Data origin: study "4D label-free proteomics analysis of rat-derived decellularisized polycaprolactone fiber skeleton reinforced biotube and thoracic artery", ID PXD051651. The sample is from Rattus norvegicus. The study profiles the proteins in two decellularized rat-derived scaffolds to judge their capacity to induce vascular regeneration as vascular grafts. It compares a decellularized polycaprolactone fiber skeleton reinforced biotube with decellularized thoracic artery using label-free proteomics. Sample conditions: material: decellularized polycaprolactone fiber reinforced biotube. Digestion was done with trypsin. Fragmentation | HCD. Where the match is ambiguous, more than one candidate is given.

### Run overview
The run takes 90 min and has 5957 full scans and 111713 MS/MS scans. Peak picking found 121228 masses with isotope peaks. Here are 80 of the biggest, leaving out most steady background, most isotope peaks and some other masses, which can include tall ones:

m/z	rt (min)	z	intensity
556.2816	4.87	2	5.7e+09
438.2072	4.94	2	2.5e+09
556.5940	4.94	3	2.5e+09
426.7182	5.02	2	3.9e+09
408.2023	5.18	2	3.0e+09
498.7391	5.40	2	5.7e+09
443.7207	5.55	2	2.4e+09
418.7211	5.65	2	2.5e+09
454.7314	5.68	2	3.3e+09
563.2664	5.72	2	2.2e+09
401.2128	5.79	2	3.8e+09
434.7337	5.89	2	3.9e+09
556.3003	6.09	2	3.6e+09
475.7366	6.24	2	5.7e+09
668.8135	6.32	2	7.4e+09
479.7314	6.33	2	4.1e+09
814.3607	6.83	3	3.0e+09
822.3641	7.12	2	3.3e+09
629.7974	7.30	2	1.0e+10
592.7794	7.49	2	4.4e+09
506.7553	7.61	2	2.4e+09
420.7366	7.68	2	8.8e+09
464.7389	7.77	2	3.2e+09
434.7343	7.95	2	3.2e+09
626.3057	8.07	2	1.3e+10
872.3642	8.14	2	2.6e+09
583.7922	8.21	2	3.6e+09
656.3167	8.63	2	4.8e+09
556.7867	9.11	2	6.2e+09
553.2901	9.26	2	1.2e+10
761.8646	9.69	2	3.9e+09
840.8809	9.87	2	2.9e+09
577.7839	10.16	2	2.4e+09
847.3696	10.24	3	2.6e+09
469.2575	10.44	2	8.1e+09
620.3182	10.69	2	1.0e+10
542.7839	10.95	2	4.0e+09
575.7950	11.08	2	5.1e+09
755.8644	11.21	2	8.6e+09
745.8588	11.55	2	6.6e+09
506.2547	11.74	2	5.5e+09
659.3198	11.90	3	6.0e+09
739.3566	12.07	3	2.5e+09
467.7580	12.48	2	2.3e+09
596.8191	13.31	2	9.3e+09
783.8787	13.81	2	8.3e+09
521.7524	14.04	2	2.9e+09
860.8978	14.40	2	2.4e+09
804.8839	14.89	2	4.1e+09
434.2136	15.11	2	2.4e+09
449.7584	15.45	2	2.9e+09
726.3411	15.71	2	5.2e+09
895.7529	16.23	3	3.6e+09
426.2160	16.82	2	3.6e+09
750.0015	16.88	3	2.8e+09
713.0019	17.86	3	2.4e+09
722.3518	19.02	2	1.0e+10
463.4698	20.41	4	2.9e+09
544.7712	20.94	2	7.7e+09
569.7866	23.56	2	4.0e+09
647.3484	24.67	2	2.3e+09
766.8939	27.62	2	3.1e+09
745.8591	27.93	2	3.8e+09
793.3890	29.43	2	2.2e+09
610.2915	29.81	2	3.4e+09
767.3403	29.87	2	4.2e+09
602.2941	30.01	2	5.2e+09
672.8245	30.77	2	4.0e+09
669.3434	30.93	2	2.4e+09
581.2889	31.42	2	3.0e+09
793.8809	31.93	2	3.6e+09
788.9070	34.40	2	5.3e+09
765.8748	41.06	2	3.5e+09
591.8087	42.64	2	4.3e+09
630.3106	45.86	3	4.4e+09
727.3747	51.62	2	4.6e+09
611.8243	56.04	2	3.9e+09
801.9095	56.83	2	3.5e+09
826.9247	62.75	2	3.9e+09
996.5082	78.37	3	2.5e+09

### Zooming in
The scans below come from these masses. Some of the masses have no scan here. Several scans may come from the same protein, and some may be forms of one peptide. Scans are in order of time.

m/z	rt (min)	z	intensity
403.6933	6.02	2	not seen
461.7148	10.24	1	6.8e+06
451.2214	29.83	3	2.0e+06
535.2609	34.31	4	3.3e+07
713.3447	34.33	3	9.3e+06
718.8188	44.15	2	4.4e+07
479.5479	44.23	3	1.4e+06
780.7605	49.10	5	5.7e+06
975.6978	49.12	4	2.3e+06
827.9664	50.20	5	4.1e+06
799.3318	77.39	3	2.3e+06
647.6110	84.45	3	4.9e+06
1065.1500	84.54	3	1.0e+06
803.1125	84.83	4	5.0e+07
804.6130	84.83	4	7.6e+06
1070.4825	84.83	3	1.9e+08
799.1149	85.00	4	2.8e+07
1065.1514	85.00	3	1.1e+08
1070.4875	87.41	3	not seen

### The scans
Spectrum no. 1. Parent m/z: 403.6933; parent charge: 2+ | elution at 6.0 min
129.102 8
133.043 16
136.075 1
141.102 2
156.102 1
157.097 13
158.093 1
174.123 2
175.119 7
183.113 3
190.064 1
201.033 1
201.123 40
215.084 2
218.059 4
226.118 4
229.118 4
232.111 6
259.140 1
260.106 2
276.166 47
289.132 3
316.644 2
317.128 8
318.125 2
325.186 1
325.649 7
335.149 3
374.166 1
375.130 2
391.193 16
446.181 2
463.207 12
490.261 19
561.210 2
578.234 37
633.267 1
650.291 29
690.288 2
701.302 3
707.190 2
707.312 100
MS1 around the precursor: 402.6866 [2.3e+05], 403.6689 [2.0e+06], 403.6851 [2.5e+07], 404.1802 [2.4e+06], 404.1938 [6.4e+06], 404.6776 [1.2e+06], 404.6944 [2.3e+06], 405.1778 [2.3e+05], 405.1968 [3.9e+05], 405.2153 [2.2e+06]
Peak assignments: 175.119 = y1+, 276.166 = y2+, 391.193 = y3+, 490.261 = y4+, 650.291 = y5+, 325.649 = y5++, 707.312 = y6+, 157.097 = b2+, 317.128 = b3+, 158.093 = y1-NH3+, 259.140 = y2-NH3+, 374.166 = y3-NH3+, 633.267 = y5-NH3+, 316.644 = y5-H2O++, 690.288 = y6-NH3+, 129.102 = a2+, 289.132 = a3+, 190.064 = internal GC[+57.0215]-CO, 218.059 = internal GC[+57.0215], 232.111 = internal C[+57.0215]V-CO, 260.106 = internal C[+57.0215]V, 375.130 = internal C[+57.0215]VD, 133.043 = imm. C(cam)
Assignment: VGC[+57.0215]VDTR
P(correct): 0.99
From: Fibrillin-1 (Fbn1, A6HPX0)

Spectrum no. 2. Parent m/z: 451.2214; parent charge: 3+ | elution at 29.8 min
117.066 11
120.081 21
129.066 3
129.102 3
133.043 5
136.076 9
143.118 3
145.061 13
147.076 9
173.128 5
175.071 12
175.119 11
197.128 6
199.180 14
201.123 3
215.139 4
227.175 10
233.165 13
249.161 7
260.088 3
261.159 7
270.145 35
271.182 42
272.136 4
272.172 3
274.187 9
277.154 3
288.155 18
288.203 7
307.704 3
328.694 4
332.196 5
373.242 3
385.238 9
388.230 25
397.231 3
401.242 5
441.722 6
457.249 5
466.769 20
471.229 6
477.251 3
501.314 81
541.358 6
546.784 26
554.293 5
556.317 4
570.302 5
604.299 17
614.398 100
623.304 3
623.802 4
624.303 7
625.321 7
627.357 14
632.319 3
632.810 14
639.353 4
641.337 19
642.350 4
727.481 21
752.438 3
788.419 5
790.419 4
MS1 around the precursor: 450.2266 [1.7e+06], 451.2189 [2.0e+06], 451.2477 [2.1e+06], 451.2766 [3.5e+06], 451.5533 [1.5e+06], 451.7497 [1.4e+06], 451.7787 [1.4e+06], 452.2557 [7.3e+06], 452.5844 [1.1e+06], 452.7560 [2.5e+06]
Peak assignments: 175.119 = y1+, 272.172 = y2+, 541.358 = y4+, 271.182 = y4++, 328.694 = y5++, 385.238 = y6++, 466.769 = y7++, 546.784 = y8++, 604.299 = y9++, 632.810 = y10++, 145.061 = b2+, 260.088 = b3+, 639.353 = y5-NH3+, 752.438 = y6-NH3+, 623.802 = y10-H2O++, 624.303 = y10-NH3++, 117.066 = a2+, 133.043 = imm. C(cam), 136.076 = imm. Y
Assignment: SGN[+0.9840]C[+57.0215]YLDIRPR
P(correct): 0.90
From: Fibrillin-1 (Fbn1, A6HPX0)

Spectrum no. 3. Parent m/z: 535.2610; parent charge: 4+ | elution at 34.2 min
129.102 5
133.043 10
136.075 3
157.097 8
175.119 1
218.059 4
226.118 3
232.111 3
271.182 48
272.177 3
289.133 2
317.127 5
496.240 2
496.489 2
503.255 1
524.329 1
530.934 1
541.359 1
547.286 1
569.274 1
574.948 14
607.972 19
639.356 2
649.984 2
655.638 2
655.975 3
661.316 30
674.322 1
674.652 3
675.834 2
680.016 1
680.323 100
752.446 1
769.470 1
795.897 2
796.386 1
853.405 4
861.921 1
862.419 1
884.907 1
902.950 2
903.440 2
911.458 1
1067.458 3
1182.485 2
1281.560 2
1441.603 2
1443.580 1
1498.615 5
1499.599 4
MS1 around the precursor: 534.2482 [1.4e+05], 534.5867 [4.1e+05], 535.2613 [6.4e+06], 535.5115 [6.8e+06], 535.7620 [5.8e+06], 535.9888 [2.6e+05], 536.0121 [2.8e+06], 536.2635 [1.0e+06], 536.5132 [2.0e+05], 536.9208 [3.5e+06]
Compared with scan 1, this peptide measures about 1331.64 Da heavier. Shared peaks include scan 1's b2+, b3+ and y1+.
Peak assignments: 175.119 = y1+, 541.359 = y4+, 271.182 = y4++, 769.470 = y6+, 675.834 = y11++, 861.921 = y14++, 574.948 = y14+++, 911.458 = y15++, 607.972 = y15+++, 661.316 = y16+++, 496.240 = y16++++, 680.323 = y17+++, 157.097 = b2+, 317.127 = b3+, 524.329 = y4-NH3+, 639.356 = y5-NH3+, 752.446 = y6-NH3+, 795.897 = y13-NH3++, 853.405 = y14-NH3++, 902.950 = y15-NH3++, 129.102 = a2+, 289.133 = a3+, 218.059 = internal GC[+57.0215], 133.043 = imm. C(cam), 136.075 = imm. Y, 496.489 = y16++++ isotope, 862.419 = y14++ isotope
Assignment: VGC[+57.0215]VDTRSGNC[+57.0215]YLDIRPR
P(correct): 0.90
From: Fibrillin-1 (Fbn1, A6HPX0)

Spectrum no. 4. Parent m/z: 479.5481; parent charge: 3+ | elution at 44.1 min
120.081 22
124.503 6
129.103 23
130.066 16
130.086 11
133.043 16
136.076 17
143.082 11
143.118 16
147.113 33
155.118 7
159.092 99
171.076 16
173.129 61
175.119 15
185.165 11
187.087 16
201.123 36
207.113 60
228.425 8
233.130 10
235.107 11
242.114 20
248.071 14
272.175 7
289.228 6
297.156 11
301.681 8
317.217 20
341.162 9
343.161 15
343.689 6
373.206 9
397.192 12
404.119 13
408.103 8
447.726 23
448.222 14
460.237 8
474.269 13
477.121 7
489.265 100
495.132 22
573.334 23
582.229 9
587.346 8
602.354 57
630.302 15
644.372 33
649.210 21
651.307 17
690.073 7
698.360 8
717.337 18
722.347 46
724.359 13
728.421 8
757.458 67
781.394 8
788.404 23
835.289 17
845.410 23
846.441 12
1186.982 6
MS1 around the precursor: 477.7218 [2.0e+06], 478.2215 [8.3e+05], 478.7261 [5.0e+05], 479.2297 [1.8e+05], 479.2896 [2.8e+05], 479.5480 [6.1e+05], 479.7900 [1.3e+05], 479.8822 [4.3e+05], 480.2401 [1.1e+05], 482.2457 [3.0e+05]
Peak assignments: 147.113 = y1+, 317.217 = y3+, 489.265 = y5+, 602.354 = y6+, 301.681 = y6++, 397.192 = y11+++, 248.071 = b2+, 408.103 = b3+, 495.132 = b4+, 649.210 = b6+, 835.289 = b7+, 129.103 = y1-H2O+, 130.086 = y1-NH3+, 477.121 = b4-H2O+, 133.043 = a1+, 242.114 = internal SPG, 341.162 = internal PGW, 343.161 = internal IGDG, 159.092 = imm. W
Assignment: C[+57.0215]SC[+57.0215]SPGWIGDGIK
P(correct): 0.99
From: Fibrillin-1 (Fbn1, A6HPX0)

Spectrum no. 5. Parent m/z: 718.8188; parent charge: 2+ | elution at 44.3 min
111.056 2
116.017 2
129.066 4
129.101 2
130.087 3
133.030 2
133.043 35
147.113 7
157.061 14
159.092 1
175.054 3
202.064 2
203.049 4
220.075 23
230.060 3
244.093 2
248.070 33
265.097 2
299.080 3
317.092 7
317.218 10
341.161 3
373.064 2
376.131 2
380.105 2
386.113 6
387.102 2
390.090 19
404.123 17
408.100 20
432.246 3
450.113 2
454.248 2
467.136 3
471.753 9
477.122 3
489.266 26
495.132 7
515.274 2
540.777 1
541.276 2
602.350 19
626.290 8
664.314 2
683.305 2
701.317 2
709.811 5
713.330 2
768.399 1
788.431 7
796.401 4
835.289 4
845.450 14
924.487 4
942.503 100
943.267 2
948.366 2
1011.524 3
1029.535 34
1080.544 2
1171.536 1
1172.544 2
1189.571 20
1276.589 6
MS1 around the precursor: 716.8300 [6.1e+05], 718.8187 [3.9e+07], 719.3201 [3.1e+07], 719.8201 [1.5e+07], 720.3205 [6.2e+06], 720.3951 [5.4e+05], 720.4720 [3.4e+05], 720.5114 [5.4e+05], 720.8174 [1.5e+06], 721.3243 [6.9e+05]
Same neutral mass as scan 4, in a different charge state and at about the same time. Recurring here: scan 4's b2+, b3+, b4+, b7+, y1+, y3+, y5+ and y6+.
Peak assignments: 147.113 = y1+, 317.218 = y3+, 432.246 = y4+, 489.266 = y5+, 602.350 = y6+, 788.431 = y7+, 845.450 = y8+, 942.503 = y9+, 471.753 = y9++, 1029.535 = y10+, 515.274 = y10++, 1189.571 = y11+, 1276.589 = y12+, 248.070 = b2+, 408.100 = b3+, 495.132 = b4+, 835.289 = b7+, 948.366 = b8+, 129.101 = y1-H2O+, 130.087 = y1-NH3+, 924.487 = y9-H2O+, 1011.524 = y10-H2O+, 1172.544 = y11-NH3+, 230.060 = b2-H2O+, 390.090 = b3-H2O+, 477.122 = b4-H2O+, 133.043 = a1+, 220.075 = a2+, 380.105 = a3+, 467.136 = a4+, 709.811 = precursor-H2O++, 341.161 = internal PGW, 626.290 = internal PGWIGD, 159.092 = imm. W
Assignment: C[+57.0215]SC[+57.0215]SPGWIGDGIK
P(correct): 0.99
From: Fibrillin-1 (Fbn1, A6HPX0)

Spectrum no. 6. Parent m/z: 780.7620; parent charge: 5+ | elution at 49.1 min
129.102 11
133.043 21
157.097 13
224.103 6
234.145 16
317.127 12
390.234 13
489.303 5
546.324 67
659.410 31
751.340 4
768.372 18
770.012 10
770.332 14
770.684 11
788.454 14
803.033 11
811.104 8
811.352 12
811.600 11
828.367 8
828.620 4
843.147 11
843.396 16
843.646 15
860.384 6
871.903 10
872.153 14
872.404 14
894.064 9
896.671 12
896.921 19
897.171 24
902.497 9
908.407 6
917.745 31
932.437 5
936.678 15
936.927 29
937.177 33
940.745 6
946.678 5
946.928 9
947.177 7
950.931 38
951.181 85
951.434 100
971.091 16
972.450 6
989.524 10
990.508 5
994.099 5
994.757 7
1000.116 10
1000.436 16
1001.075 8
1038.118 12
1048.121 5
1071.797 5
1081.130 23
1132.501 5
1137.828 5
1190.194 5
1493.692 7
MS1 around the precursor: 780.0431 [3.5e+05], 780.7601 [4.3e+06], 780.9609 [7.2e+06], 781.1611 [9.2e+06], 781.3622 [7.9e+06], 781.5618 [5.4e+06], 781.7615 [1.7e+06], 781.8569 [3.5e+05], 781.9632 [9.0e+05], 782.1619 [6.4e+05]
Peak assignments: 234.145 = y2+, 390.234 = y4+, 489.303 = y5+, 546.324 = y6+, 659.410 = y7+, 788.454 = y8+, 902.497 = y9+, 989.524 = y10+, 1493.692 = y15+, 157.097 = b2+, 317.127 = b3+, 129.102 = a2+, 133.043 = imm. C(cam)
Assignment: VGC[+57.0215]VDTRSGNC[+57.0215]YLDIRPRGDNGDTAC[+57.0215]SNEIGVGVSK selected as M+1
P(correct): 0.45
Lower-ranked matches: VGC[+57.0215]VDTRSGNC[+57.0215]YLDIRPRGDN[+0.9840]GDTAC[+57.0215]SNEIGVGVSK (0.40); VGC[+57.0215]VDTRSGN[+0.9840]C[+57.0215]YLDIRPRGDNGDTAC[+57.0215]SNEIGVGVSK (0.05)
From: Fibrillin-1 (Fbn1, A6HPX0)

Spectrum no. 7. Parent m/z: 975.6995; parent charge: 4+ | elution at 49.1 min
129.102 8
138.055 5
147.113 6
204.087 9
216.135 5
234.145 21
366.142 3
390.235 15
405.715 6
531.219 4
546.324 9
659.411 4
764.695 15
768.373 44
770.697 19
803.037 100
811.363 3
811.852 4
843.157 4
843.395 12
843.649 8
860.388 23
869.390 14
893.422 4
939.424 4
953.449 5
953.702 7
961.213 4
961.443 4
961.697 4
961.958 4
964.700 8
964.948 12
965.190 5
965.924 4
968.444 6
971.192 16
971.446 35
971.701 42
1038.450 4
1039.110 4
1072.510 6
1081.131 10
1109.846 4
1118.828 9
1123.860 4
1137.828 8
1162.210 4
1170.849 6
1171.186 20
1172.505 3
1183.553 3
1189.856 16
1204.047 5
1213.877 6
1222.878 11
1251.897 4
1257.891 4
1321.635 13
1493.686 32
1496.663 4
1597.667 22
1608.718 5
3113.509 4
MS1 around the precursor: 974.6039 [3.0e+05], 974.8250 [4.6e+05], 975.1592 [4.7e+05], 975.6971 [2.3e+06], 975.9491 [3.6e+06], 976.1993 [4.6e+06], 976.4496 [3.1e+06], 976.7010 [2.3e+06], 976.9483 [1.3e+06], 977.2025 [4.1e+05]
Peak assignments: 147.113 = y1+, 234.145 = y2+, 390.235 = y4+, 546.324 = y6+, 659.411 = y7+, 1321.635 = y13+, 1493.686 = y15+, 1608.718 = y16+, 768.373 = y22+++, 1123.860 = y31+++, 1162.210 = y32+++, 531.219 = b5+, 1597.667 = b14+, 764.695 = b20+++, 1204.047 = b21++, 803.037 = b21+++, 860.388 = b23+++, 1081.131 = b29+++, 1118.828 = b30+++, 1137.828 = b31+++, 1170.849 = b32+++, 1189.856 = b33+++, 1222.878 = b34+++, 1251.897 = b35+++, 216.135 = y2-H2O+, 129.102 = a2+, 971.192 = precursor-H2O++++, 971.446 = precursor-NH3++++, 971.701 = precursor-NH3++++ isotope, 1171.186 = b32+++ isotope
Assignment: VGC[+57.0215]VDTRSGNC[+57.0215]YLDIRPRGDN[+0.9840]GDTAC[+57.0215]SNEIGVGVSK
P(correct): 0.85
Lower-ranked matches: another sequence or form (0.15)
From: Fibrillin-1 (Fbn1, A6HPX0)

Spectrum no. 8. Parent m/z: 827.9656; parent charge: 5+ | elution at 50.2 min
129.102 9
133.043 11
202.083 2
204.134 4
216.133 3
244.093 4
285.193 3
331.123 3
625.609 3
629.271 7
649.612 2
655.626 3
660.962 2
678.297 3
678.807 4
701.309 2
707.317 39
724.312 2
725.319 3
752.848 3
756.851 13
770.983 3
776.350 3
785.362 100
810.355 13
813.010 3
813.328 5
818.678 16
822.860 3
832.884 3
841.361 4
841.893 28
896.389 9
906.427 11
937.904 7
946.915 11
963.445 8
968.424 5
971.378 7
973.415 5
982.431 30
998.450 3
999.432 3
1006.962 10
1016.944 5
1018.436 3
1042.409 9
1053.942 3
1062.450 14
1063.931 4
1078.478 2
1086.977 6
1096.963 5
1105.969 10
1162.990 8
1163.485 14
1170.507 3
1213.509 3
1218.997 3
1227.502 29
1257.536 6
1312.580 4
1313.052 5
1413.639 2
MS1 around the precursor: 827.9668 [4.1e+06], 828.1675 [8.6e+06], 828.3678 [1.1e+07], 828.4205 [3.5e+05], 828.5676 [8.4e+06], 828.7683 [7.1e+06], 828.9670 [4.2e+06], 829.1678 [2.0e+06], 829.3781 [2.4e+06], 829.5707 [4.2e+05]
Peak assignments: 204.134 = y2+, 724.312 = y6+, 971.378 = y8+, 1042.409 = y9+, 1170.507 = y10+, 1257.536 = y11+, 629.271 = y11++, 678.807 = y12++, 1413.639 = y13+, 707.317 = y13++, 756.851 = y14++, 785.362 = y15++, 906.427 = y17++, 963.445 = y18++, 1006.962 = y19++, 1086.977 = y20++, 752.848 = b13++, 810.355 = b14++, 896.389 = b16++, 946.915 = b17++, 982.431 = b18++, 1062.450 = b19++, 1105.969 = b20++, 1162.990 = b21++, 1227.502 = b22++, 818.678 = b22+++, 129.102 = y1-H2O+, 776.350 = y15-H2O++, 998.450 = y19-NH3++, 1078.478 = y20-NH3++, 937.904 = b17-H2O++, 973.415 = b18-H2O++, 1053.942 = b19-NH3++, 1096.963 = b20-H2O++, 1218.997 = b22-NH3++, 202.083 = internal SN, 216.133 = internal SK, 244.093 = internal NE, 331.123 = internal SNE, 133.043 = imm. C(cam), 1163.485 = b21++ isotope
Assignment: SGNC[+57.0215]YLDIRPRGDN[+0.9840]GDTAC[+57.0215]SNEIGVGVSKASC[+57.0215]C[+57.0215]C[+57.0215]SLGK
P(correct): 0.95
From: Fibrillin-1 (Fbn1, A6HPX0)

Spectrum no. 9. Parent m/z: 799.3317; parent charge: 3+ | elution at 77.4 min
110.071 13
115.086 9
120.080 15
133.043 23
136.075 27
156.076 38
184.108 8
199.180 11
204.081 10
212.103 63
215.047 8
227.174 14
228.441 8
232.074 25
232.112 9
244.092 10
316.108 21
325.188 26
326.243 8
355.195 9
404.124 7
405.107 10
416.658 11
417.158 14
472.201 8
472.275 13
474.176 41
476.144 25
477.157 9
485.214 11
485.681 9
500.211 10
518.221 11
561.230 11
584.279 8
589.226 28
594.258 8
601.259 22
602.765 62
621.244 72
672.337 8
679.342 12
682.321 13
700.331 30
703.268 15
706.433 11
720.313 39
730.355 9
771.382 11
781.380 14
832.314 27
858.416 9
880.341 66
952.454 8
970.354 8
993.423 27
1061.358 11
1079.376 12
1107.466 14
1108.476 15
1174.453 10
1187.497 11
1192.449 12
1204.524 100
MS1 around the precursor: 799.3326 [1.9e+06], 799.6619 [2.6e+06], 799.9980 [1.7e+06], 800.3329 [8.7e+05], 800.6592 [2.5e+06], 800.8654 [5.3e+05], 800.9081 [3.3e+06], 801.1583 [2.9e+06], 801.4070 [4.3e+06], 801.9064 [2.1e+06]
Peak assignments: 156.076 = y1+, 316.108 = y2+, 417.158 = y3+, 474.176 = y4+, 621.244 = y5+, 720.313 = y6+, 880.341 = y7+, 993.423 = y8+, 1107.466 = y9+, 1204.524 = y10+, 602.765 = y10++, 232.074 = b2+, 476.144 = b4+, 589.226 = b5+, 703.268 = b6+, 832.314 = b7+, 1079.376 = b9+, 1192.449 = b10+, 1187.497 = y10-NH3+, 594.258 = y10-NH3++, 1061.358 = b9-H2O+, 1174.453 = b10-H2O+, 204.081 = a2+, 561.230 = a5+, 184.108 = internal PN-CO, 212.103 = internal PN, 244.092 = internal NE, 325.188 = internal LPN, 404.124 = internal NEC[+57.0215], 405.107 = internal C[+57.0215]ED, 472.201 = internal EDIN, 485.214 = internal PNIC[+57.0215], 110.071 = imm. H, 120.080 = imm. F, 133.043 = imm. C(cam), 1108.476 = y9+ isotope
Assignment: AC[+57.0215]EDINEC[+57.0215]SLPNIC[+57.0215]VFGTC[+57.0215]H
P(correct): 0.99
From: Fibrillin-1 (Fbn1, A6HPX0)

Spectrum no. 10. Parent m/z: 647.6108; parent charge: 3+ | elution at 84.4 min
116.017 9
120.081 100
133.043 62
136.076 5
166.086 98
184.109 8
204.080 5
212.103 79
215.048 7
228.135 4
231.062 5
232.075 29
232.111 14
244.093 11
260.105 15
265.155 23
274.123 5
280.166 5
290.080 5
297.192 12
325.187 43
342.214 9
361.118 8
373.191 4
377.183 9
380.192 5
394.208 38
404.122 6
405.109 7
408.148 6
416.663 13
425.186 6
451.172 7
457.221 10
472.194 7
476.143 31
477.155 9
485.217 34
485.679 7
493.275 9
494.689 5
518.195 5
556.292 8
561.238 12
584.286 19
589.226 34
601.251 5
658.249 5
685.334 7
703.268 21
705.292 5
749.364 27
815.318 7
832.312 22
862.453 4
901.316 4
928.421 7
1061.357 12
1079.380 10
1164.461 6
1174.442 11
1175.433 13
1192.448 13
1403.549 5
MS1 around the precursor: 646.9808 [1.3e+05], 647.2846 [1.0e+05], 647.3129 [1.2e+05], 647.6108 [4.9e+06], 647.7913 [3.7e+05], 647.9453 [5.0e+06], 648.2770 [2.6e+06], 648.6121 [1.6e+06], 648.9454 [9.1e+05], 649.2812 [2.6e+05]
Against scan 9, the neutral mass is about 455.16 Da lighter. Shared peaks include scan 9's b2+, b4+, b5+, b6+, b7+, b9+ and b10+. Moved by the same mass: that scan's y5+ to 166.086 (y1+ here), y6+ to 265.155 (y2+ here), y7+ to 425.186 (y3+ here), y10+ to 749.364 (y6+ here).
Peak assignments: 166.086 = y1+, 265.155 = y2+, 425.186 = y3+, 749.364 = y6+, 862.453 = y7+, 232.075 = b2+, 361.118 = b3+, 476.143 = b4+, 589.226 = b5+, 703.268 = b6+, 832.312 = b7+, 1079.380 = b9+, 1192.448 = b10+, 1403.549 = b12+, 1061.357 = b9-H2O+, 1174.442 = b10-H2O+, 1175.433 = b10-NH3+, 204.080 = a2+, 1164.461 = a10+, 184.109 = internal PN-CO, 212.103 = internal PN, 228.135 = internal IN, 232.111 = internal C[+57.0215]V-CO, 244.093 = internal NE, 260.105 = internal C[+57.0215]V, 274.123 = internal IC[+57.0215], 290.080 = internal C[+57.0215]E, 325.187 = internal LPN, 373.191 = internal IC[+57.0215]V, 404.122 = internal NEC[+57.0215], 405.109 = internal C[+57.0215]ED, 485.217 = internal PNIC[+57.0215], 518.195 = internal C[+57.0215]EDI, 584.286 = internal PNIC[+57.0215]V, 120.081 = imm. F, 133.043 = imm. C(cam)
Assignment: AC[+57.0215]EDINEC[+57.0215]SLPNIC[+57.0215]VF
P(correct): 0.99
From: Fibrillin-1 (Fbn1, A6HPX0)

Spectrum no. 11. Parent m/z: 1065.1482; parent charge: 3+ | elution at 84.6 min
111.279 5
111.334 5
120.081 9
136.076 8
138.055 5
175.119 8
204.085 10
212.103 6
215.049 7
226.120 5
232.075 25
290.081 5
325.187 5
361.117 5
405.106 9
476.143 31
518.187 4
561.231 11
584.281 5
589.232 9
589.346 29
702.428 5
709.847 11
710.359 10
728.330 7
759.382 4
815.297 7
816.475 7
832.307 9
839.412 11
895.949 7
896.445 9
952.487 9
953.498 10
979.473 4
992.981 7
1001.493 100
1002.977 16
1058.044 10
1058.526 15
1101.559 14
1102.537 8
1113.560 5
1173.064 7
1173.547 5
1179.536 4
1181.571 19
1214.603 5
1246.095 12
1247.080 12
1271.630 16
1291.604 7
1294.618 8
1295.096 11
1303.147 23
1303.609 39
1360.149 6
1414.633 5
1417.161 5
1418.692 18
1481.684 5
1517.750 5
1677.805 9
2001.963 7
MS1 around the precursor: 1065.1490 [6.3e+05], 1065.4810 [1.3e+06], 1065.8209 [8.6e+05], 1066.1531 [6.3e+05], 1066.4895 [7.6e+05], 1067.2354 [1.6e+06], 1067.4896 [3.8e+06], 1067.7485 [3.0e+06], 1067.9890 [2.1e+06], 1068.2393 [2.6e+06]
Compared with scan 9, the neutral mass is about 797.45 Da heavier. Shared peaks include that scan's b2+, b4+, b5+ and b7+. Shifted by that mass: scan 9's y2+ to 1113.560 (y9+ here), y3+ to 1214.603 (y10+ here), y4+ to 1271.630 (y11+ here), y5+ to 1418.692 (y12+ here), y6+ to 1517.750 (y13+ here).
Peak assignments: 175.119 = y1+, 589.346 = y5+, 702.428 = y6+, 816.475 = y7+, 1113.560 = y9+, 1214.603 = y10+, 1271.630 = y11+, 1418.692 = y12+, 709.847 = y12++, 1517.750 = y13+, 759.382 = y13++, 1677.805 = y14+, 839.412 = y14++, 895.949 = y15++, 2001.963 = y17+, 1001.493 = y17++, 1058.044 = y18++, 1101.559 = y19++, 1181.571 = y20++, 1246.095 = y21++, 1417.161 = y24++, 1481.684 = y25++, 232.075 = b2+, 361.117 = b3+, 476.143 = b4+, 589.232 = b5+, 832.307 = b7+, 992.981 = y17-NH3++, 1173.064 = y20-NH3++, 1294.618 = y22-NH3++, 815.297 = b7-NH3+, 561.231 = a5+, 212.103 = internal PN, 290.081 = internal C[+57.0215]E, 325.187 = internal LPN, 405.106 = internal C[+57.0215]ED, 584.281 = internal PNIC[+57.0215]V, 120.081 = imm. F, 896.445 = y15++ isotope
Assignment: AC[+57.0215]EDINEC[+57.0215]SLPNIC[+57.0215]VFGTC[+57.0215]HNLPGLFR
P(correct): 0.99
From: Fibrillin-1 (Fbn1, A6HPX0)

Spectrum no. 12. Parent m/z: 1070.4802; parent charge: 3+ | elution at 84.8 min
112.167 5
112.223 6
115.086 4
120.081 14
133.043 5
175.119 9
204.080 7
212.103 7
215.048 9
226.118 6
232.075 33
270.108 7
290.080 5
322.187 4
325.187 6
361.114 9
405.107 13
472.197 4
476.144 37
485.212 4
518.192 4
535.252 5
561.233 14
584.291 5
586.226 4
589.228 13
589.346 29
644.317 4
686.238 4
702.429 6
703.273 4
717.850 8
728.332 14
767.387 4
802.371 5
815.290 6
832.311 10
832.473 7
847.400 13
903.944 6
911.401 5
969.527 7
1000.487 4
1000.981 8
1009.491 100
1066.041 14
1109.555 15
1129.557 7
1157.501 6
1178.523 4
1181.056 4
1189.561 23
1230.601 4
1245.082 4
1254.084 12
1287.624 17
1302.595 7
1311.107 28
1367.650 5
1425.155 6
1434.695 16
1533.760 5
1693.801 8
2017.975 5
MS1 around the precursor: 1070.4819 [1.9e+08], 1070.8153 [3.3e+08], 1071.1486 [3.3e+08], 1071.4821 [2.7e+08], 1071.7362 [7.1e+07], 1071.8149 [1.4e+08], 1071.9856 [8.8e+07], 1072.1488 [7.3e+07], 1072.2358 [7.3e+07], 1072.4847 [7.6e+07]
Peak assignments: 175.119 = y1+, 322.187 = y2+, 589.346 = y5+, 702.429 = y6+, 969.527 = y8+, 1129.557 = y9+, 1230.601 = y10+, 1287.624 = y11+, 644.317 = y11++, 1434.695 = y12+, 717.850 = y12++, 1533.760 = y13+, 767.387 = y13++, 1693.801 = y14+, 847.400 = y14++, 903.944 = y15++, 2017.975 = y17+, 1009.491 = y17++, 1066.041 = y18++, 1109.555 = y19++, 1189.561 = y20++, 1254.084 = y21++, 1311.107 = y22++, 1367.650 = y23++, 1425.155 = y24++, 232.075 = b2+, 361.114 = b3+, 476.144 = b4+, 589.228 = b5+, 703.273 = b6+, 832.311 = b7+, 1000.487 = y17-H2O++, 1000.981 = y17-NH3++, 1181.056 = y20-NH3++, 1245.082 = y21-H2O++, 1302.595 = y22-NH3++, 815.290 = b7-NH3+, 204.080 = a2+, 561.233 = a5+, 212.103 = internal PN, 290.080 = internal C[+57.0215]E, 325.187 = internal LPN, 405.107 = internal C[+57.0215]ED, 518.192 = internal C[+57.0215]EDI, 120.081 = imm. F, 133.043 = imm. C(cam)
Assignment: AC[+57.0215]EDINEC[+57.0215]SLPNIC[+57.0215]VFGTC[+57.0215]H[+15.9949]NLPGLFR
P(correct): 0.40
Lower-ranked matches: AC[+57.0215]EDINEC[+57.0215]SLPNIC[+57.0215]VFGTC[+57.0215]HNLP[+15.9949]GLFR (0.20); another sequence or form (0.40)
From: Fibrillin-1 (Fbn1, A6HPX0), if the peptide is right

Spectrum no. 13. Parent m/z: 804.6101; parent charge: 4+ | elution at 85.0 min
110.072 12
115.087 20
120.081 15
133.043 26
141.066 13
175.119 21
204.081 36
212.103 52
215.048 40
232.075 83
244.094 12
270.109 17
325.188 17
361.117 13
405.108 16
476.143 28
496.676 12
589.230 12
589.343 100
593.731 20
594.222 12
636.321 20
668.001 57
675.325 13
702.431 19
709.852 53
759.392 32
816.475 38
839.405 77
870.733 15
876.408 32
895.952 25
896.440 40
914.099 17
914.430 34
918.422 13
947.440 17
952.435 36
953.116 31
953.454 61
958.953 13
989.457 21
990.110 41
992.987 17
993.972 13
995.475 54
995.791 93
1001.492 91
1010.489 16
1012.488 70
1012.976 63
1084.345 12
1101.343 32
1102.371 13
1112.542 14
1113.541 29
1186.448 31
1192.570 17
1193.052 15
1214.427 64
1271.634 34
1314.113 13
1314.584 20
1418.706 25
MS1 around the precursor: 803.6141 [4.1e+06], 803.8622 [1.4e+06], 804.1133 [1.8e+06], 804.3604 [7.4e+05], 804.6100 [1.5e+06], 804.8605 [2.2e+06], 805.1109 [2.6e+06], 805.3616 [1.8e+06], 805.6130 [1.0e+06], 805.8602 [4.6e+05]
Peak assignments: no ion series assigned
Assignment: unassigned

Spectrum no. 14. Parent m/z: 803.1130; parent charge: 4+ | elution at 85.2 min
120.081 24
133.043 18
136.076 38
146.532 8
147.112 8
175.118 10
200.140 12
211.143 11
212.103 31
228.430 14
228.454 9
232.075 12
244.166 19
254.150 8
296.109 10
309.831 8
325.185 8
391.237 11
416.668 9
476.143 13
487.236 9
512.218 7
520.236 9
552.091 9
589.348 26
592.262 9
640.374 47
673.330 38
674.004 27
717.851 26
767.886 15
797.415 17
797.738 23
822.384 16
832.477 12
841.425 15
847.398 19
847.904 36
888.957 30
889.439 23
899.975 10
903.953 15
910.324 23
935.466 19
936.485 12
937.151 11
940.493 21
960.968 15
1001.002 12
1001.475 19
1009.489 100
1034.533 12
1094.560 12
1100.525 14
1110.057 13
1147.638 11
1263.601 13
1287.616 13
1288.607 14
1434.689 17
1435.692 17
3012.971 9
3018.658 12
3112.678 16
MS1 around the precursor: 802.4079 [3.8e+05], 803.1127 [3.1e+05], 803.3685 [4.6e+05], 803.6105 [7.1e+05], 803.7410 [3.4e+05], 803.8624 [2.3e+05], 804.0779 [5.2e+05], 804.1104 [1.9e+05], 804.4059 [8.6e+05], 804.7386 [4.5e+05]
Peak assignments: 175.118 = y1+, 832.477 = y7+, 1287.616 = y11+, 1434.689 = y12+, 717.851 = y12++, 847.398 = y14++, 903.953 = y15++, 960.968 = y16++, 1009.489 = y17++, 673.330 = y17+++, 232.075 = b2+, 476.143 = b4+, 325.185 = internal LPN, 487.236 = internal NIC[+57.0215]V, 120.081 = imm. F, 133.043 = imm. C(cam), 847.904 = y14++ isotope, 1435.692 = y12+ isotope
Assignment: AC[+57.0215]EDINEC[+57.0215]SLPNIC[+57.0215]VFGTC[+57.0215]HNLP[+15.9949]GLFR
P(correct): 0.35
Lower-ranked matches: another sequence or form (0.65)
From: Fibrillin-1 (Fbn1, A6HPX0), if the peptide is right

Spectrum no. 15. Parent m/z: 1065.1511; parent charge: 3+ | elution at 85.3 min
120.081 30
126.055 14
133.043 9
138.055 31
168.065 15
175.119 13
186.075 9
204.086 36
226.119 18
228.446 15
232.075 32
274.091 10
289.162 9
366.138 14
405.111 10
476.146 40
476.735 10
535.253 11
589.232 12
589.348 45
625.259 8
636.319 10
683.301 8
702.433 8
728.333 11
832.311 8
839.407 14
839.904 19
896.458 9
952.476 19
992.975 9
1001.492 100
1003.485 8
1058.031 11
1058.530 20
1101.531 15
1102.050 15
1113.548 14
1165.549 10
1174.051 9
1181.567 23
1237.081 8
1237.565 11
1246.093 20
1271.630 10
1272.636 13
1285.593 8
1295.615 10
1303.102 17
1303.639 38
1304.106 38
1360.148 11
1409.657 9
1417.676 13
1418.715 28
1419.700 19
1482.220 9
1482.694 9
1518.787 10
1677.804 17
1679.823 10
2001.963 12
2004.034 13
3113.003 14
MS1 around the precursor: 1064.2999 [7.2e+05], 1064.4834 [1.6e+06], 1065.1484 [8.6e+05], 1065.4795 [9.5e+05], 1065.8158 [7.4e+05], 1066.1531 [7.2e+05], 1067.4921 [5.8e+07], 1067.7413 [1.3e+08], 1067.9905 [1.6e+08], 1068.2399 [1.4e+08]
The same precursor as scan 11. The peaks in common include scan 11's y12+, y14+, y14++, y17+, y17++, y18++, y20++ and y21++.
Peak assignments: 175.119 = y1+, 589.348 = y5+, 702.433 = y6+, 1113.548 = y9+, 1271.630 = y11+, 636.319 = y11++, 1418.715 = y12+, 1677.804 = y14+, 839.407 = y14++, 2001.963 = y17+, 1001.492 = y17++, 1058.031 = y18++, 1101.531 = y19++, 1181.567 = y20++, 1246.093 = y21++, 1303.102 = y22++, 232.075 = b2+, 476.146 = b4+, 589.232 = b5+, 832.311 = b7+, 992.975 = y17-NH3++, 1237.081 = y21-H2O++, 1237.565 = y21-NH3++, 405.111 = internal C[+57.0215]ED, 120.081 = imm. F, 133.043 = imm. C(cam), 839.904 = y14++ isotope, 1058.530 = y18++ isotope, 1272.636 = y11+ isotope
Assignment: AC[+57.0215]EDINEC[+57.0215]SLPNIC[+57.0215]VFGTC[+57.0215]HNLPGLFR
P(correct): 0.99
From: Fibrillin-1 (Fbn1, A6HPX0)

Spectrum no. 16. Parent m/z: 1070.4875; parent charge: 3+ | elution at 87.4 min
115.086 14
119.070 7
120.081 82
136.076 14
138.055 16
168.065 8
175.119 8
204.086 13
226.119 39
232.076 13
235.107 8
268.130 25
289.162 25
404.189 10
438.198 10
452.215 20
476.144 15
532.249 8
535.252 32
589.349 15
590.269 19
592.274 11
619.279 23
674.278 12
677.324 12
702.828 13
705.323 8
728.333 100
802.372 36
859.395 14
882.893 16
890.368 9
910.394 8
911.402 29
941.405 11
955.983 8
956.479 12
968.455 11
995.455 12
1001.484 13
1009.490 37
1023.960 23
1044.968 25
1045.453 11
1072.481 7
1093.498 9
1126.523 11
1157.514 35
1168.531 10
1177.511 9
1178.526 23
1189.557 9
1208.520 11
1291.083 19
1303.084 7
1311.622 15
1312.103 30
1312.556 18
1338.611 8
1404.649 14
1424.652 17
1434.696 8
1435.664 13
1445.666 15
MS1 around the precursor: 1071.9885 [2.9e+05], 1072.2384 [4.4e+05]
Peak assignments: 175.119 = y1+, 1434.696 = y12+, 1009.490 = y17++, 1189.557 = y20++, 232.076 = b2+, 476.144 = b4+, 120.081 = imm. F
Assignment: AC[+57.0215]EDINEC[+57.0215]SLPNIC[+57.0215]VFGTC[+57.0215]HNLP[+15.9949]GLFR
P(correct): 0.30
Lower-ranked matches: AC[+57.0215]EDINEC[+57.0215]SLPNIC[+57.0215]VFGTC[+57.0215]H[+15.9949]NLPGLFR (0.05); another sequence or form (0.65)
From: Fibrillin-1 (Fbn1, A6HPX0), if the peptide is right

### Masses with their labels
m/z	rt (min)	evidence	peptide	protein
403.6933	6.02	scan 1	VGC[+57.0215]VDTR	Fbn1
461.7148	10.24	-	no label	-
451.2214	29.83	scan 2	SGN[+0.9840]C[+57.0215]YLDIRPR	Fbn1
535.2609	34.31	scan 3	VGC[+57.0215]VDTRSGNC[+57.0215]YLDIRPR	Fbn1
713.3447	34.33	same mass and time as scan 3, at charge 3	VGC[+57.0215]VDTRSGNC[+57.0215]YLDIRPR	Fbn1
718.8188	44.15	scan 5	C[+57.0215]SC[+57.0215]SPGWIGDGIK	Fbn1
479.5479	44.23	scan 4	C[+57.0215]SC[+57.0215]SPGWIGDGIK	Fbn1
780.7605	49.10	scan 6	VGC[+57.0215]VDTRSGNC[+57.0215]YLDIRPRGDNGDTAC[+57.0215]SNEIGVGVSK selected as M+1 (uncertain)	Fbn1
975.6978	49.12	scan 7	VGC[+57.0215]VDTRSGNC[+57.0215]YLDIRPRGDN[+0.9840]GDTAC[+57.0215]SNEIGVGVSK	Fbn1
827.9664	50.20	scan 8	SGNC[+57.0215]YLDIRPRGDN[+0.9840]GDTAC[+57.0215]SNEIGVGVSKASC[+57.0215]C[+57.0215]C[+57.0215]SLGK	Fbn1
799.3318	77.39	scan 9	AC[+57.0215]EDINEC[+57.0215]SLPNIC[+57.0215]VFGTC[+57.0215]H	Fbn1
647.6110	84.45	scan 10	AC[+57.0215]EDINEC[+57.0215]SLPNIC[+57.0215]VF	Fbn1
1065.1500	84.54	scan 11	AC[+57.0215]EDINEC[+57.0215]SLPNIC[+57.0215]VFGTC[+57.0215]HNLPGLFR	Fbn1
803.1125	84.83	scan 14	AC[+57.0215]EDINEC[+57.0215]SLPNIC[+57.0215]VFGTC[+57.0215]HNLP[+15.9949]GLFR (only a guess)	Fbn1, if the peptide is right
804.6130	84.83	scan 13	no label	-
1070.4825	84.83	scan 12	AC[+57.0215]EDINEC[+57.0215]SLPNIC[+57.0215]VFGTC[+57.0215]H[+15.9949]NLPGLFR (only a guess)	Fbn1, if the peptide is right
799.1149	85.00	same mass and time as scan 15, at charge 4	AC[+57.0215]EDINEC[+57.0215]SLPNIC[+57.0215]VFGTC[+57.0215]HNLPGLFR	Fbn1
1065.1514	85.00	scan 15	AC[+57.0215]EDINEC[+57.0215]SLPNIC[+57.0215]VFGTC[+57.0215]HNLPGLFR	Fbn1
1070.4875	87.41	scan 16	AC[+57.0215]EDINEC[+57.0215]SLPNIC[+57.0215]VFGTC[+57.0215]HNLP[+15.9949]GLFR (only a guess)	Fbn1, if the peptide is right

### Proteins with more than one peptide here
- Scans 1, 2, 3, 4, 5, 6, 7, 8, 9, 10, 11 and 15: 9 peptides of Fibrillin-1 (Fbn1, A6HPX0). These scans cover residues 1349-1361, 1444-1470 and 1525-1569 of its 2872 residues. Scans 12, 14 and 16 may belong here too.